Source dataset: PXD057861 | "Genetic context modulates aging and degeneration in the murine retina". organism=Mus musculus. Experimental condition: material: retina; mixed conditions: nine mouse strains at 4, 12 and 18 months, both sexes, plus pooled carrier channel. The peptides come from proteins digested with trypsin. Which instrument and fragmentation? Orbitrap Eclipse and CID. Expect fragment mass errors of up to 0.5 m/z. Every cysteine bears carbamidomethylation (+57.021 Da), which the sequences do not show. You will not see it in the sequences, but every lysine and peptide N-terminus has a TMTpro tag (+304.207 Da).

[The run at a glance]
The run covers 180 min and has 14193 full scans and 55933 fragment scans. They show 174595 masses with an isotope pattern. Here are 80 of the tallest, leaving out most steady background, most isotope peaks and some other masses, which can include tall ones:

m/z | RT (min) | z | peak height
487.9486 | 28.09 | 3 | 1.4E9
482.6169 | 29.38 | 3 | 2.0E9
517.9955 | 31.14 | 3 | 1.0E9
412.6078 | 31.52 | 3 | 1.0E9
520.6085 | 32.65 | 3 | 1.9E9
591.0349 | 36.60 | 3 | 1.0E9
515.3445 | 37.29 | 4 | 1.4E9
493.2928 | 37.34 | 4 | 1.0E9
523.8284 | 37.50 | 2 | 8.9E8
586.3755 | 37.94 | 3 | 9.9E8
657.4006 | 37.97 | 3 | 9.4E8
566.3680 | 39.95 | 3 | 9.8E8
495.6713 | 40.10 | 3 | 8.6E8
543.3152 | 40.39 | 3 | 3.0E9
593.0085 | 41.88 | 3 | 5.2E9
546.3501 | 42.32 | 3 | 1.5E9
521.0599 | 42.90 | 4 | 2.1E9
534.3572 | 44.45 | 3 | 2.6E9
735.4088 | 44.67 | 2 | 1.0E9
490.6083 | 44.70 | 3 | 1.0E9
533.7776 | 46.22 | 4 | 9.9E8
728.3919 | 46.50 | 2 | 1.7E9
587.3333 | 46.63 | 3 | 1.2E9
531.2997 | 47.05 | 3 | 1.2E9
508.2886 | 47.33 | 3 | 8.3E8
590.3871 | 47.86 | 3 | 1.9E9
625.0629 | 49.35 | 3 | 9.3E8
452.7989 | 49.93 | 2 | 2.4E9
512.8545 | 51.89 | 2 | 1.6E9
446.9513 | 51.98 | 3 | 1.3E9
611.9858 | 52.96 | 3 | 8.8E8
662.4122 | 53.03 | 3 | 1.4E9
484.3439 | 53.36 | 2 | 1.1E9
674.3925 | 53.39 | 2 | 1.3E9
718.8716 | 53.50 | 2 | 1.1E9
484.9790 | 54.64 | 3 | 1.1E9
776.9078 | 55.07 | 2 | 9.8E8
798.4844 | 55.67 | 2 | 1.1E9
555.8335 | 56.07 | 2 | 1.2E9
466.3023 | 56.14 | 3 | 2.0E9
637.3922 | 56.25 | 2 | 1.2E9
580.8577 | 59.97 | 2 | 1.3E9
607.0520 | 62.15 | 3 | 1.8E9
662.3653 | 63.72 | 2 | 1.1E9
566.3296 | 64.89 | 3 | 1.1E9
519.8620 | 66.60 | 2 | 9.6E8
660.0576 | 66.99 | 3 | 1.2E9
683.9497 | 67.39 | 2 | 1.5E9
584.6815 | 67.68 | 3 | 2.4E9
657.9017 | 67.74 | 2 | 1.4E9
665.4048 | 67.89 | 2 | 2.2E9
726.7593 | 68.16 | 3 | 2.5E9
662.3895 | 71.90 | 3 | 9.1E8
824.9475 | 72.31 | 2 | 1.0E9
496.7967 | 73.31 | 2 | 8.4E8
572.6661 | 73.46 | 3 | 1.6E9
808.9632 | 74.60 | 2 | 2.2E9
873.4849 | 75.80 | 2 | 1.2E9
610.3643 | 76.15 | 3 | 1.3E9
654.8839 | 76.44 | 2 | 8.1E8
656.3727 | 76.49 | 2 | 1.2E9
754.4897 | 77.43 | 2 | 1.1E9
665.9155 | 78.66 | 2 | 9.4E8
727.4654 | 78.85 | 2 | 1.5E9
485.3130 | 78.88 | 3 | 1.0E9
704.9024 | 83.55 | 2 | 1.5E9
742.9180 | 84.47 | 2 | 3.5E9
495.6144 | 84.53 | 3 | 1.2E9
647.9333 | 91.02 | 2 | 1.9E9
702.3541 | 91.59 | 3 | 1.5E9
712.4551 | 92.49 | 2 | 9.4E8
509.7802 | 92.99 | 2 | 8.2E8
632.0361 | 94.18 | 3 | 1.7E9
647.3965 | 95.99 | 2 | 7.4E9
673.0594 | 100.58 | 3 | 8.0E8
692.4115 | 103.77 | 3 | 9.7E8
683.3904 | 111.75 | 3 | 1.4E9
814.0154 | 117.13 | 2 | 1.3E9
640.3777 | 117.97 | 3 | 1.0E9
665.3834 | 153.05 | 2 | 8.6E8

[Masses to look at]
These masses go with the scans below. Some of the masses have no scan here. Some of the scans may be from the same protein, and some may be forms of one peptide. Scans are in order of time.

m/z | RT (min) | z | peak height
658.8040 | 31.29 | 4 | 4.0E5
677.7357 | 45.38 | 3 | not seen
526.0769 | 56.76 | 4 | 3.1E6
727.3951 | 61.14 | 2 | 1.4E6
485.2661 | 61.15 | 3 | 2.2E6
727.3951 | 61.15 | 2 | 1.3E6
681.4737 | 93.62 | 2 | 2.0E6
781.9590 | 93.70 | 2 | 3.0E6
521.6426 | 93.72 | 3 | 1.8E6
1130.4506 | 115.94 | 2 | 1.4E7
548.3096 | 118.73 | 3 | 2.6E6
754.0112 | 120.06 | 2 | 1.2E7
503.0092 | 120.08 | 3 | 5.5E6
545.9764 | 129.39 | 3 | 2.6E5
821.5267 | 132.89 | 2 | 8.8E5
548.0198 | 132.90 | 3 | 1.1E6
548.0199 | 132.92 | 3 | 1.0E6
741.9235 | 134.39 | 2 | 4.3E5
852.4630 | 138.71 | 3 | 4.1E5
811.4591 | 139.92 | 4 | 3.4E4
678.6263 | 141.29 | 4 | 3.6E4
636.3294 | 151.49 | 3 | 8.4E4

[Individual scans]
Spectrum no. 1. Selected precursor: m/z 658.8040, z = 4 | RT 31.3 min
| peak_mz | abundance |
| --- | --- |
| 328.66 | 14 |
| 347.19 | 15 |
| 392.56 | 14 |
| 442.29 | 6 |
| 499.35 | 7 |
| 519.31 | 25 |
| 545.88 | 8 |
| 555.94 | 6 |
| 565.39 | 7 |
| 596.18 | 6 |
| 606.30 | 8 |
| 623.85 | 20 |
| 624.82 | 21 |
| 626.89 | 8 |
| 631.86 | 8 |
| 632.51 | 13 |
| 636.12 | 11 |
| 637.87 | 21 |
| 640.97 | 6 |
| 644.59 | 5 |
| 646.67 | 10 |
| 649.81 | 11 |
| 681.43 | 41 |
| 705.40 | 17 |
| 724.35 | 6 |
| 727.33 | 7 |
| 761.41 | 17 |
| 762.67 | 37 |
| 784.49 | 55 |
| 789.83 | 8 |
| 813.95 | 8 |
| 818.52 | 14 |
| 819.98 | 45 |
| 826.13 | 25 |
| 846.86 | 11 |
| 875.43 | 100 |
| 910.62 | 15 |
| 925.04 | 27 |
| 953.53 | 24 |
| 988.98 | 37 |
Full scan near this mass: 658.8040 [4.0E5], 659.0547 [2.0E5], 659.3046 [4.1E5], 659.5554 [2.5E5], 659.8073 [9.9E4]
Possible peptides:
#1 GREPASCEGLCGGGGVGAHGDGDR (99%)
Source protein: Myosin light chain kinase, smooth muscle (Mylk, Q6PDN3)
What each peak is: {"875.43": "b15++", "784.49": "y8", "681.43": "b10++", "988.98": "b18++", "925.04": "b16++", "519.31": "y5", "953.53": "b17++", "761.41": "b11++", "347.19": "y3", "328.66": "y6++", "818.52": "b13++", "846.86": "b14++", "789.83": "b12++", "499.35": "y11++", "727.33": "y7", "442.29": "y9++"}

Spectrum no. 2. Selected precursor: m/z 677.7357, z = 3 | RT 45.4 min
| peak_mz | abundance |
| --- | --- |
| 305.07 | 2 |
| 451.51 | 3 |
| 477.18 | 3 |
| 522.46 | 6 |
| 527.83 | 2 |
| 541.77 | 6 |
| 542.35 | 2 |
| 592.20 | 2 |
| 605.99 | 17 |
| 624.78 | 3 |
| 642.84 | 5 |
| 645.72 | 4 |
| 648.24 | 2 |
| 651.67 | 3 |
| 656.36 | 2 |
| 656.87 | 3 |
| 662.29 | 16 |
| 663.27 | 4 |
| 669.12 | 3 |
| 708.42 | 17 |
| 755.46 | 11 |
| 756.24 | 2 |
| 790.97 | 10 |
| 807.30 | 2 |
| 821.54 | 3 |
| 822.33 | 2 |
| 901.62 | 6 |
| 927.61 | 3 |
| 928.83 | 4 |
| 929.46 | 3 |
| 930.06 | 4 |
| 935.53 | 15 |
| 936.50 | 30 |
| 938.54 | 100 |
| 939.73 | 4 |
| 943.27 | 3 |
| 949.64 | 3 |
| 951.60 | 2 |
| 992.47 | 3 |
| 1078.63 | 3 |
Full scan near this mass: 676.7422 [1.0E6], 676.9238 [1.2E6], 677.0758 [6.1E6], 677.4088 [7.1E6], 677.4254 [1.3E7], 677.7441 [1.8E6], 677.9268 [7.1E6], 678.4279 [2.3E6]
Possible peptides:
#1 KSEEQIGEAK (99%)
Source protein: Ankyrin-2 (Ank2, Q8C8R3)
What each peak is: {"605.99": "b5++", "708.42": "y4", "662.29": "b6++", "935.53": "b3-H2O", "755.46": "b8++", "790.97": "b9++", "522.46": "y2", "821.54": "y5", "949.64": "y6", "1078.63": "y7", "451.51": "y1"}

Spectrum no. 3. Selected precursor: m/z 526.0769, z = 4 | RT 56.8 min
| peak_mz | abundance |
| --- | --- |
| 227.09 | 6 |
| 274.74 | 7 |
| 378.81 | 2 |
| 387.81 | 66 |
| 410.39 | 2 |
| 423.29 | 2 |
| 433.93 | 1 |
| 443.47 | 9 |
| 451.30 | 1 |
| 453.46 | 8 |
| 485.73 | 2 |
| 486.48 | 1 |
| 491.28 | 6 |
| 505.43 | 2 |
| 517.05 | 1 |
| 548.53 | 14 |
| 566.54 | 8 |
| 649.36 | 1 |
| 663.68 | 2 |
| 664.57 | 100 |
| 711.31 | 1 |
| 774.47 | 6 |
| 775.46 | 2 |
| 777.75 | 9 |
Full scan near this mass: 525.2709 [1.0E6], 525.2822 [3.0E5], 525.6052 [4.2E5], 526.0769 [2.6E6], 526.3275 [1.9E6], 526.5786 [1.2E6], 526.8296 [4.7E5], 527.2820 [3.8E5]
Possible peptides:
#1 APKPEPVPEPK (99%)
Source protein: Serine/arginine repetitive matrix protein 1 (Srrm1, Q52KI8)
What each peak is: {"664.57": "b7++", "387.81": "y4++", "548.53": "y2", "777.75": "b9++", "453.46": "b3++", "566.54": "b5++", "274.74": "y2++", "774.47": "y4", "485.73": "y6++", "775.46": "y4 isotope"}

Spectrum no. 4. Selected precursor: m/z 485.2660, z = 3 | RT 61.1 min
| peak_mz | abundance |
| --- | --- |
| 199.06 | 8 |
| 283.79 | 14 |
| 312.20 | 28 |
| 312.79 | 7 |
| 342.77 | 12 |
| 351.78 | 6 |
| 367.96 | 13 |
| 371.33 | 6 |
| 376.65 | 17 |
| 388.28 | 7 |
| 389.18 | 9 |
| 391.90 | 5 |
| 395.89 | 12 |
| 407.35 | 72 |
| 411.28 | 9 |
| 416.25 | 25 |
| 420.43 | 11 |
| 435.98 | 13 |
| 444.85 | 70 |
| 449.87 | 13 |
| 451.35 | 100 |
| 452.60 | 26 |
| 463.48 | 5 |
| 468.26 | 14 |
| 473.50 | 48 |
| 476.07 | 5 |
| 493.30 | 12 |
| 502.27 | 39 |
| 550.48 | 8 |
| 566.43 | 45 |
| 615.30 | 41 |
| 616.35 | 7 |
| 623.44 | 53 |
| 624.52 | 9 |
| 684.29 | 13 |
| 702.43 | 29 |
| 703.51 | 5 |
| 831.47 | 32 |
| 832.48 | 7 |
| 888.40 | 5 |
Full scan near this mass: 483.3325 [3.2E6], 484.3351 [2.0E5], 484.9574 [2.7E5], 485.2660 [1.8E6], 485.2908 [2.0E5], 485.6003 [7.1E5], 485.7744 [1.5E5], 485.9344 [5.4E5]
Possible peptides:
#1 YFSEGDK (99%)
Source protein: Inosine-5'-monophosphate dehydrogenase 1 (Impdh1, P50096)
What each peak is: {"451.35": "y1", "407.35": "b4-H2O++", "444.85": "b5++", "623.44": "y3", "566.43": "y2", "615.30": "b2", "502.27": "b6++", "831.47": "b4", "702.43": "b3", "312.20": "y3++", "416.25": "b4++", "376.65": "y4++", "283.79": "y2++", "468.26": "b1", "435.98": "b5-H2O++", "367.96": "y4-H2O++", "493.30": "b6-H2O++", "420.43": "y5++", "624.52": "y3 isotope", "411.28": "y5-H2O++", "616.35": "b2 isotope", "832.48": "b4 isotope", "351.78": "b3++", "888.40": "b5", "703.51": "b3 isotope"}

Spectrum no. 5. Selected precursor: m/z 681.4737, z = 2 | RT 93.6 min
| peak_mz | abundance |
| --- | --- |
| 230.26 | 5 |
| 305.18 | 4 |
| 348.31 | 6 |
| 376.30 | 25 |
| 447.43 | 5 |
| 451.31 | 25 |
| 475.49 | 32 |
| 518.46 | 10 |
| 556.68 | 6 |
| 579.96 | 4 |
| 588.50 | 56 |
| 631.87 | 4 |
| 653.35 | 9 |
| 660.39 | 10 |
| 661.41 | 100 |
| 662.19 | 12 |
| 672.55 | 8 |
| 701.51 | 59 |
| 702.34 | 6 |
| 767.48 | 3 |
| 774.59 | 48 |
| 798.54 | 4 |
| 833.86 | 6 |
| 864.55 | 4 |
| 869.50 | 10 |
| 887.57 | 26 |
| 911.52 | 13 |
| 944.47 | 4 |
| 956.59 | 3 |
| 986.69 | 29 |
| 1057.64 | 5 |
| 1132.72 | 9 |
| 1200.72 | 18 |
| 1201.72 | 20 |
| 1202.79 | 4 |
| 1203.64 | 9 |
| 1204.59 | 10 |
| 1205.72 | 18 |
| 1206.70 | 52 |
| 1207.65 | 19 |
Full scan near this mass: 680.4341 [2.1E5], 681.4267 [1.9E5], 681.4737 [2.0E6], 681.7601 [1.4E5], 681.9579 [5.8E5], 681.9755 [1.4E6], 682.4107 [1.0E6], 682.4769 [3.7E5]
Possible peptides:
#1 AVILPIK (99%)
Source protein: Vacuolar protein sorting-associated protein 4B (Vps4b, P46467) (or a close relative)
What each peak is: {"661.41": "y3", "701.51": "b4", "588.50": "b3", "774.59": "y4", "475.49": "b2", "986.69": "y6", "887.57": "y5", "376.30": "b1", "451.31": "y1", "911.52": "b6", "672.55": "precursor-H2O++", "702.34": "b4 isotope", "348.31": "a1", "447.43": "a2", "798.54": "b5"}

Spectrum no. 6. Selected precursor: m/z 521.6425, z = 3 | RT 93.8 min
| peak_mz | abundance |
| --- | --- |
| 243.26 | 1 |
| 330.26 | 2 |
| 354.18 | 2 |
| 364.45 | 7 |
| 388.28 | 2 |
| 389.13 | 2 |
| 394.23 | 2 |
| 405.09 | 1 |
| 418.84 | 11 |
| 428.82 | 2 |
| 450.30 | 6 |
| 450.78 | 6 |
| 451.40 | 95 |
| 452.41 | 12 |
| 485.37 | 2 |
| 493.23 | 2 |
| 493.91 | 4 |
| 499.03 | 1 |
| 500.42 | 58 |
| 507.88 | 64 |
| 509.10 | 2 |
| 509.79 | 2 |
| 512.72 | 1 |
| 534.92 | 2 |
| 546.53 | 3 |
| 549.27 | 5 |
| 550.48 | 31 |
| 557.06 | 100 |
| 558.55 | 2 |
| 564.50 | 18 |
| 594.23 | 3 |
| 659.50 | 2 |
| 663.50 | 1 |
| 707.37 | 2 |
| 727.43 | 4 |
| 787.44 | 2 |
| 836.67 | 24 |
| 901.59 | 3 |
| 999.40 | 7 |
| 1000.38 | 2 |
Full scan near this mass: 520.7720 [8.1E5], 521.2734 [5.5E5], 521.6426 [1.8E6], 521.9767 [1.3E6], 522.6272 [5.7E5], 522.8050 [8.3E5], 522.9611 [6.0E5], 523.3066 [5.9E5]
Possible peptides:
#1 SAMLEYLK (99%)
Source protein: Ezrin (Ezr, P26040)
What each peak is: {"557.06": "b7++", "451.40": "y1", "500.42": "b6++", "550.48": "y6++", "836.67": "b5", "564.50": "y2", "452.41": "y1 isotope", "418.84": "b5++", "999.40": "b6", "727.43": "y3", "594.23": "b3", "354.18": "b4++", "707.37": "b4", "1000.38": "b6 isotope"}

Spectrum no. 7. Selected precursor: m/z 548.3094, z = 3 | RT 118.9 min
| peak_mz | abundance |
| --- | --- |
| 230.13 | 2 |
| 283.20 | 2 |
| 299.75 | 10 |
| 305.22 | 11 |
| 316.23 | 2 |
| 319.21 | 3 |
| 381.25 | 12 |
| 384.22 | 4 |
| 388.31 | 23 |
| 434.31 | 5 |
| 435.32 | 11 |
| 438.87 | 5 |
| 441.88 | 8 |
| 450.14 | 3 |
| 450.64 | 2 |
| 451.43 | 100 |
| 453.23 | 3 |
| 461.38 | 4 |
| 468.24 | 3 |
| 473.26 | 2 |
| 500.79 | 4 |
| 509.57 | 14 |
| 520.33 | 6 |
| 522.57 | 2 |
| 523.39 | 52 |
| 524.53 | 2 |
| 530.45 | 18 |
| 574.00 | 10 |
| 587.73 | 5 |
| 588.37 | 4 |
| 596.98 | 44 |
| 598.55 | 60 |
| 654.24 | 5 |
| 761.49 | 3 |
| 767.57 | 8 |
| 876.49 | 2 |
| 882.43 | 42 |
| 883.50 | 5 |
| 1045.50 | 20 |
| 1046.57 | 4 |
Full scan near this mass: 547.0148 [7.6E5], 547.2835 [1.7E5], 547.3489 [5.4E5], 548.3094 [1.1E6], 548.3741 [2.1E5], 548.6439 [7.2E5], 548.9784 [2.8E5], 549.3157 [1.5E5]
Possible peptides:
#1 YWLDYFK (99%)
Source protein: Neutral cholesterol ester hydrolase 1 (Nceh1, Q8BLF1)
What each peak is: {"451.43": "y1", "598.55": "y2", "523.39": "b5++", "596.98": "b6++", "882.43": "b4", "1045.50": "b5", "381.25": "y3++", "299.75": "y2++", "441.88": "b4++", "767.57": "b3", "434.31": "y1-NH3", "883.50": "b4 isotope", "654.24": "b2", "438.87": "y4++", "1046.57": "b5 isotope", "761.49": "y3", "468.24": "b1", "876.49": "y4"}

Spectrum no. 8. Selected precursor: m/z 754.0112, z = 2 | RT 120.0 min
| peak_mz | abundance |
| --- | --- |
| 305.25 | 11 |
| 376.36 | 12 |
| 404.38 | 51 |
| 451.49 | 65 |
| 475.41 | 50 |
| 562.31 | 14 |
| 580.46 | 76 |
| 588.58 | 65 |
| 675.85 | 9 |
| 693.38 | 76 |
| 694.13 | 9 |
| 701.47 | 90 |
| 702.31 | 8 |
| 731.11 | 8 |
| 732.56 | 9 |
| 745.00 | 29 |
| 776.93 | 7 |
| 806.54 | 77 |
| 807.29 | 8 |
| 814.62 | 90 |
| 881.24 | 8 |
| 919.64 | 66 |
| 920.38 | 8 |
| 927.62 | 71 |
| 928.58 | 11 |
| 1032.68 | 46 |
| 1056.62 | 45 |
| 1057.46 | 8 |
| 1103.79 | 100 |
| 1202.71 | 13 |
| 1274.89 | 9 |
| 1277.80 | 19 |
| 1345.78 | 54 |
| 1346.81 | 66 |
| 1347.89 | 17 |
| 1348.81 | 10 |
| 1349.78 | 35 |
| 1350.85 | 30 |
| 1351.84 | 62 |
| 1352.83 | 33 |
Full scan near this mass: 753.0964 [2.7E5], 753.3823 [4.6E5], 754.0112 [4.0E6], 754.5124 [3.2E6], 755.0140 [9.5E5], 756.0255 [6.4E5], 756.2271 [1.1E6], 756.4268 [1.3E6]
Possible peptides:
#1 VALLLLEK (99%)
Source protein: Ankyrin-2 (Ank2, Q8C8R3) (or a close relative)
What each peak is: {"1103.79": "y7", "701.47": "b4", "814.62": "b5", "806.54": "y4", "693.38": "y3", "580.46": "y2", "927.62": "b6", "919.64": "y5", "588.58": "b3", "451.49": "y1", "404.38": "b1", "475.41": "b2", "1032.68": "y6", "1056.62": "b7", "745.00": "precursor-H2O++", "562.31": "y2-H2O", "376.36": "a1", "928.58": "b6 isotope", "1057.46": "b7 isotope", "702.31": "b4 isotope"}

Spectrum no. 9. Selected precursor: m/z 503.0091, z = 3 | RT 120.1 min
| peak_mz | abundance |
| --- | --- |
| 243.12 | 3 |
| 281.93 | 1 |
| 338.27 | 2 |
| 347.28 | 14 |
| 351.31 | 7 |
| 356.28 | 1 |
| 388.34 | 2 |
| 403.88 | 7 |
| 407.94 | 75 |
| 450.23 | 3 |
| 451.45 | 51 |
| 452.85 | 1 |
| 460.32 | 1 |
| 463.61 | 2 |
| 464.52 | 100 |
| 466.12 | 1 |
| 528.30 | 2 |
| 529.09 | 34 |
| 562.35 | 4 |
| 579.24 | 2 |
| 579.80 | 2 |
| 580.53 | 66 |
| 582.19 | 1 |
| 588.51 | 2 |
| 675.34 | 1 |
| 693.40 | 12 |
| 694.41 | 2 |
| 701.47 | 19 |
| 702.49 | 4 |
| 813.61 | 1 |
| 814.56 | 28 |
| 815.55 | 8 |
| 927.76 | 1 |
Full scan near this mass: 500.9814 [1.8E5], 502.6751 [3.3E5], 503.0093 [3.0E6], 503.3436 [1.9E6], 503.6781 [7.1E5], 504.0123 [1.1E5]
The same neutral mass as scan 8, in a different charge state and at about the same time. Shared peaks include scan 8's b3, b4, b5, b6, y1, y2 and y3.
Possible peptides:
#1 VALLLLEK (99%)
Source protein: Ankyrin-2 (Ank2, Q8C8R3) (or a close relative)
What each peak is: {"464.52": "b6++", "407.94": "b5++", "580.53": "y2", "451.45": "y1", "529.09": "b7++", "814.56": "b5", "701.47": "b4", "347.28": "y3++", "693.40": "y3", "815.55": "b5 isotope", "403.88": "y4++", "351.31": "b4++", "702.49": "b4 isotope", "562.35": "y2-H2O", "588.51": "b3", "694.41": "y3 isotope", "927.76": "b6"}

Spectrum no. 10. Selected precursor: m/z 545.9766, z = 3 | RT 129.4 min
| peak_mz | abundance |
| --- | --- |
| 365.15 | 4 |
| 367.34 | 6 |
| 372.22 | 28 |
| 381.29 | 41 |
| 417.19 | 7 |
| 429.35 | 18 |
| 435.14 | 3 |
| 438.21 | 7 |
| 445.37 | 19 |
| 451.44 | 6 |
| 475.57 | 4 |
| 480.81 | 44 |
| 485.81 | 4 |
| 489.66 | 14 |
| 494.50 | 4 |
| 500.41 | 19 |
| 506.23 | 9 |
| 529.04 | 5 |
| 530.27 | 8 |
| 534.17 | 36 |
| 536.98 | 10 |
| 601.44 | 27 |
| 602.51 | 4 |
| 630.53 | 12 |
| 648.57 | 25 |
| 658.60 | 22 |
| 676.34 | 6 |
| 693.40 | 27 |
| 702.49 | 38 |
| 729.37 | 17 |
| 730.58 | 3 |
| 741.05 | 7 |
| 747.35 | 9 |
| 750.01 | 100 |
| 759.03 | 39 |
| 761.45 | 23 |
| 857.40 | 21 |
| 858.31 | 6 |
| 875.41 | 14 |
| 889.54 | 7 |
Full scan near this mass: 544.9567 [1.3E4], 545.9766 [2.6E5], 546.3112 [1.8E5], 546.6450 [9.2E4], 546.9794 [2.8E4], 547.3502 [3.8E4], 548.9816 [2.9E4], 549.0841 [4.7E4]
Possible peptides:
#1 LETIQAQLDSLT (90%)
Source protein: COMM domain-containing protein 10 (Commd10, Q8JZY2)
What each peak is: {"750.01": "b11-H2O++", "480.81": "b6++", "381.29": "b4++", "759.03": "b11++", "702.49": "b10++", "693.40": "b10-H2O++", "601.44": "b8++", "648.57": "b3", "761.45": "b4", "445.37": "b5++", "875.41": "y8", "747.35": "y7", "417.19": "y4-H2O", "889.54": "b5", "676.34": "y6", "435.14": "y4"}

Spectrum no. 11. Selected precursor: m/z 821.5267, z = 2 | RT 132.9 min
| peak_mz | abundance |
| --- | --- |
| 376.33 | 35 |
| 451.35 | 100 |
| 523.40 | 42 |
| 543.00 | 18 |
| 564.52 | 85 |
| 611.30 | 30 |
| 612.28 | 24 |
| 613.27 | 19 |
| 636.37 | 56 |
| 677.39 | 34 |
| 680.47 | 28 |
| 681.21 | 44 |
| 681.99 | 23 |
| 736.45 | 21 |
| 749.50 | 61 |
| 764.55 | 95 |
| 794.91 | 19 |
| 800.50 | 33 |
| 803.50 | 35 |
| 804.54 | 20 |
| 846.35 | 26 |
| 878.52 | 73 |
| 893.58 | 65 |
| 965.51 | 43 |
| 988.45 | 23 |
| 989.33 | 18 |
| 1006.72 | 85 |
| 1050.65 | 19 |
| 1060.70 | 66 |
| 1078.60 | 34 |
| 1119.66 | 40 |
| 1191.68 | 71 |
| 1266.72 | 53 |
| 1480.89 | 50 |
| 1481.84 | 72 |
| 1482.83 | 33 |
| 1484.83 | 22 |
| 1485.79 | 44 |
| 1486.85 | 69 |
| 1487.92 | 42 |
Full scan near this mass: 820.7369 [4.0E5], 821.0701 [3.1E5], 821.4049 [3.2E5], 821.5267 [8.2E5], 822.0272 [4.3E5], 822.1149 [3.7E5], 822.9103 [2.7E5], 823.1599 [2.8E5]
Possible peptides:
#1 AFLLESLLK (99%)
Source protein: Chromosome alignment-maintaining phosphoprotein 1 (Champ1, Q8K327)
What each peak is: {"451.35": "y1", "764.55": "y4", "1006.72": "y6", "564.52": "y2", "878.52": "b5", "1191.68": "b8", "1060.70": "b7-H2O", "893.58": "y5", "749.50": "b4", "636.37": "b3", "1266.72": "y8", "965.51": "b6", "523.40": "b2", "1119.66": "y7", "376.33": "b1", "1078.60": "b7", "677.39": "y3", "1050.65": "a7"}

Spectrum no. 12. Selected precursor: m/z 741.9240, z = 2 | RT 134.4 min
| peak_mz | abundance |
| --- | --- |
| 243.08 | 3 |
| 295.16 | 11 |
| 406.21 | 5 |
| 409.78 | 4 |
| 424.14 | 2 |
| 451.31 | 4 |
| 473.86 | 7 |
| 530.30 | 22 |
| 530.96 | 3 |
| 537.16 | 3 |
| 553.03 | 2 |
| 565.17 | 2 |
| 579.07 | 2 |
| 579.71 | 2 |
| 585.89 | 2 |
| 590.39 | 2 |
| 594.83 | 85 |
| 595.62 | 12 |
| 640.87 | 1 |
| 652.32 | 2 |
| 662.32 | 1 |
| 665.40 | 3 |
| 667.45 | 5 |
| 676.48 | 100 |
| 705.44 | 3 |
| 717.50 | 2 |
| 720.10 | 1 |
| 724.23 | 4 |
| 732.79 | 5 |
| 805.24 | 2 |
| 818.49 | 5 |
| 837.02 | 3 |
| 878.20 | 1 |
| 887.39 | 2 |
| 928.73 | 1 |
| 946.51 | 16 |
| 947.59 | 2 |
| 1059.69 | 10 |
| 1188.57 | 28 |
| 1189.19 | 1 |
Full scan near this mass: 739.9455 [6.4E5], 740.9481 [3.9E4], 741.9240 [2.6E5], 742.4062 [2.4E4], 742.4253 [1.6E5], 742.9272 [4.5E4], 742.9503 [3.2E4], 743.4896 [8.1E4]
Possible peptides:
#1 TLADLQLEYL (99%)
Source protein: Aldo-keto reductase family 1 member A1 (Akr1a1, Q9JII6)
What each peak is: {"1188.57": "b8", "530.30": "y9-H2O++ or b7++", "946.51": "b6", "295.16": "y2", "1059.69": "b7", "818.49": "b5", "705.44": "b4", "665.40": "y5", "537.16": "y4", "424.14": "y3", "590.39": "b3", "947.59": "b6 isotope"}

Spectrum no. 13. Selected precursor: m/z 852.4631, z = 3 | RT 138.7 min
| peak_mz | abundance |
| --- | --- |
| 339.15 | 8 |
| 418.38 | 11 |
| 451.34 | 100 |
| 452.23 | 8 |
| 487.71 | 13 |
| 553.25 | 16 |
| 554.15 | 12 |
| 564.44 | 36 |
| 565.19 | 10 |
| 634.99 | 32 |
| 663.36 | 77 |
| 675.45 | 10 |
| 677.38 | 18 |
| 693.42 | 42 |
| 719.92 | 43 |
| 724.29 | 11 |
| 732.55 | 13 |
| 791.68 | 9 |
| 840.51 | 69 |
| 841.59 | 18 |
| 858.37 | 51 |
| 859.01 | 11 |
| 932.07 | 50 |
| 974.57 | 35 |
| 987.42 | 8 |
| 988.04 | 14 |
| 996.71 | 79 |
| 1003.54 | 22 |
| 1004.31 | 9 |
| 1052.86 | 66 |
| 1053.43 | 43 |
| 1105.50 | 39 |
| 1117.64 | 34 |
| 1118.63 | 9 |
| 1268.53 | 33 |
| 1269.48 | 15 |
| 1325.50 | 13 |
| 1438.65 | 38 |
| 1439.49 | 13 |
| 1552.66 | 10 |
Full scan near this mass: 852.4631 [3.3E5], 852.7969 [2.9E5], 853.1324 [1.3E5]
Possible peptides:
#1 IAQDLEMYGINYFEIK (99%)
Source protein: Ezrin (Ezr, P26040)
What each peak is: {"451.34": "y1", "996.71": "b14++", "663.36": "b9++", "840.51": "y4", "1052.86": "b15++", "858.37": "b12++", "932.07": "b13++", "719.92": "b10++", "693.42": "y3", "1105.50": "b7", "1438.65": "b10", "564.44": "y2", "974.57": "b6", "1117.64": "y6", "1268.53": "b8", "634.99": "b8++", "1003.54": "y5", "841.59": "y4 isotope", "553.25": "b7++", "1269.48": "b8 isotope", "1439.49": "b10 isotope", "487.71": "b6++", "732.55": "b4", "418.38": "b1", "675.45": "y3-H2O", "1552.66": "b11", "791.68": "y10++", "1118.63": "y6 isotope", "452.23": "y1 isotope", "987.42": "b14-H2O++"}

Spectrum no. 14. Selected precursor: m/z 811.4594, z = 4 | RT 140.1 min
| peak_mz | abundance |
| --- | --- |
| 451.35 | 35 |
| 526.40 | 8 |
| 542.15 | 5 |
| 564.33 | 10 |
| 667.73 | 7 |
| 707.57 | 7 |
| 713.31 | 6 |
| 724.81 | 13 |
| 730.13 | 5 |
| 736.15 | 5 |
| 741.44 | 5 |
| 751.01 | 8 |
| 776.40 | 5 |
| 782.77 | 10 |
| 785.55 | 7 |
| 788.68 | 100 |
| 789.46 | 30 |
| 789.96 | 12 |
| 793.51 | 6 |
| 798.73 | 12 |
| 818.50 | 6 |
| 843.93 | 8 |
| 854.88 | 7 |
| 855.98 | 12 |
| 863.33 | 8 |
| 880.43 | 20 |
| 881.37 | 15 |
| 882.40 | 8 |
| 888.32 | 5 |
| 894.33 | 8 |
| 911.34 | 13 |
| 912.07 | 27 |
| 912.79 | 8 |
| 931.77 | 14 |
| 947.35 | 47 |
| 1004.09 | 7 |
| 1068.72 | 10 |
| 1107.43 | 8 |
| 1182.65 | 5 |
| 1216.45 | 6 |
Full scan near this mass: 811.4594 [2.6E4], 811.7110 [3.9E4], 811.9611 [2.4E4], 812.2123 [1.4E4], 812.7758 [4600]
Possible peptides:
#1 DKGVDVIIEMLANENLSNDLK (99%)
Source protein: Quinone oxidoreductase (Cryz, P47199)
What each peak is: {"947.35": "b12++", "451.35": "y1", "880.43": "y5", "881.37": "y5 isotope", "724.81": "b8++", "911.34": "b11++", "789.96": "b9++", "1068.72": "b14++", "564.33": "y2", "863.33": "y5-NH3", "1107.43": "y7", "854.88": "b10++", "1004.09": "b13++", "793.51": "y4", "776.40": "y4-NH3"}

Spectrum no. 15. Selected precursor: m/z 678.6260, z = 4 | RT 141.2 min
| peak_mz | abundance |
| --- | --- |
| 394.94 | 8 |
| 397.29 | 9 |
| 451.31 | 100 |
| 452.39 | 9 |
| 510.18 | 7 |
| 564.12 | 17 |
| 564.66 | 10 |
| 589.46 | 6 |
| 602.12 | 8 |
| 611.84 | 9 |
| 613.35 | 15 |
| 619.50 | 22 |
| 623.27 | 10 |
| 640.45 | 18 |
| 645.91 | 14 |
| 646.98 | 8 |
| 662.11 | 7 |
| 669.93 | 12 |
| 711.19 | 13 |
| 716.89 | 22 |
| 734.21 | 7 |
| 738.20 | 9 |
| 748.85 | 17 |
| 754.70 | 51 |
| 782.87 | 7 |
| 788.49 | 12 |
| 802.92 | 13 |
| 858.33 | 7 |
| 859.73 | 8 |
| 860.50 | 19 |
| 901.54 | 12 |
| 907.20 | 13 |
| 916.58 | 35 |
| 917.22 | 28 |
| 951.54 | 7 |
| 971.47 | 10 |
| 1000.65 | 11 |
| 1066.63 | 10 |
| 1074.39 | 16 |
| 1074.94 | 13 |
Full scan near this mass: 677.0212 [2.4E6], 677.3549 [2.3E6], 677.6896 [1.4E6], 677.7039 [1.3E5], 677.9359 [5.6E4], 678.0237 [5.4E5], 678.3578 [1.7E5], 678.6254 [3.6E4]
Compared with scan 14, the neutral mass is about 531.33 Da lighter. The peaks in common include scan 14's y1. Moved by the same mass, divided by the ion's charge: that scan's b10++ to 589.46 (b8++ here), b11++ to 645.91 (b9++ here), b14++ to 802.92 (b12++ here).
Possible peptides:
#1 GVDVIIEM(+15.99)LANENLSNDLK (90%)
Source protein: Quinone oxidoreductase (Cryz, P47199)
What each peak is: {"451.31": "y1", "916.58": "b14++", "1074.39": "b17++", "645.91": "b9++", "802.92": "b12++", "788.49": "b5", "901.54": "b6", "397.29": "y4++", "452.39": "y1 isotope", "589.46": "b8++"}

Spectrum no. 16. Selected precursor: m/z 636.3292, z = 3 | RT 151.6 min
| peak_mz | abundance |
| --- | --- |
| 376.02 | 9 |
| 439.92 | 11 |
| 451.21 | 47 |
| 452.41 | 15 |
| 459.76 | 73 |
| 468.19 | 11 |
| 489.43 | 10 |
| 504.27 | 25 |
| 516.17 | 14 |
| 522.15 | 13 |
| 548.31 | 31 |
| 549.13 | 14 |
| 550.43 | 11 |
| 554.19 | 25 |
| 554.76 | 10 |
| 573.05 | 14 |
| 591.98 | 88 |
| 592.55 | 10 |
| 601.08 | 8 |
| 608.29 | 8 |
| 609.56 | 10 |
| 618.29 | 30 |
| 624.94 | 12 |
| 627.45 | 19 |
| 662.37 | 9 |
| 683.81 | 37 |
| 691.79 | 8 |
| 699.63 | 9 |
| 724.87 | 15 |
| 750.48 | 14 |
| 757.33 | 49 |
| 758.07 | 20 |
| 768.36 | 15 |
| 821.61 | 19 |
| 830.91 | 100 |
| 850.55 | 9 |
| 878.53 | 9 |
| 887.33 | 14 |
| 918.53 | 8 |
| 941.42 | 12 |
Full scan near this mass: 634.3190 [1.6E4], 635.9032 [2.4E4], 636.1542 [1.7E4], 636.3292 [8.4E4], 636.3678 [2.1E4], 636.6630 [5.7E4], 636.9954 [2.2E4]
Possible peptides:
#1 LCATQFNNIFFLD (90%)
Source protein: Vacuolar fusion protein CCZ1 homolog (Ccz1, Q8C1Y8)
What each peak is: {"830.91": "b11++", "757.33": "b10++", "683.81": "b9++", "627.45": "b8++", "768.36": "y6", "750.48": "b4", "550.43": "a2", "878.53": "b5"}

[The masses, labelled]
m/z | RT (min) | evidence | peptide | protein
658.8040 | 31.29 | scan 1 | GREPASCEGLCGGGGVGAHGDGDR | Mylk
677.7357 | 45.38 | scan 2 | KSEEQIGEAK | Ank2
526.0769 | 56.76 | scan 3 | APKPEPVPEPK | Srrm1
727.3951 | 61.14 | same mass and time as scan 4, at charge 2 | YFSEGDK | Impdh1
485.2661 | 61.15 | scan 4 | YFSEGDK | Impdh1
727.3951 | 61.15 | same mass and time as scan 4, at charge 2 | YFSEGDK | Impdh1
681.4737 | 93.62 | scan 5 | AVILPIK | Vps4b (or a close relative)
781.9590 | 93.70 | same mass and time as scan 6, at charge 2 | SAMLEYLK | Ezr
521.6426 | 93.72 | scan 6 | SAMLEYLK | Ezr
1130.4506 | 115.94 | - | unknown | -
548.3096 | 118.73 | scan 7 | YWLDYFK | Nceh1
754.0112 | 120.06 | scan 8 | VALLLLEK | Ank2 (or a close relative)
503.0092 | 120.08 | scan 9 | VALLLLEK | Ank2 (or a close relative)
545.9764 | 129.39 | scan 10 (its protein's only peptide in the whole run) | LETIQAQLDSLT | Commd10 (rests on one peptide)
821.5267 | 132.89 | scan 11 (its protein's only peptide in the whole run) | AFLLESLLK | Champ1 (rests on one peptide)
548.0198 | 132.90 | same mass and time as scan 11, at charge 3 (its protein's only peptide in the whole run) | AFLLESLLK | Champ1 (rests on one peptide)
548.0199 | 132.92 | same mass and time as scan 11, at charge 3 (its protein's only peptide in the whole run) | AFLLESLLK | Champ1 (rests on one peptide)
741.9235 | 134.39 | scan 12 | TLADLQLEYL | Akr1a1
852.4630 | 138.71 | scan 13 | IAQDLEMYGINYFEIK | Ezr
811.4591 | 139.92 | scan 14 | DKGVDVIIEMLANENLSNDLK | Cryz
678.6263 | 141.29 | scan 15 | GVDVIIEM(+15.99)LANENLSNDLK | Cryz
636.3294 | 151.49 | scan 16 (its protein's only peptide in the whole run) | LCATQFNNIFFLD | Ccz1 (rests on one peptide)

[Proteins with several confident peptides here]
- Scans 2, 8 and 9: 2 peptides of Ankyrin-2 (Ank2, Q8C8R3). These scans cover residues 611-618 and 2216-2225 of its 3898 residues. 1 of the peptides could also come from a close relative.
- Scans 6 and 13: 2 peptides of Ezrin (Ezr, P26040). These scans cover residues 186-209 of its 586 residues.
- Scans 14 and 15: 2 peptides of Quinone oxidoreductase (Cryz, P47199). These scans cover residues 217-237 of its 331 residues.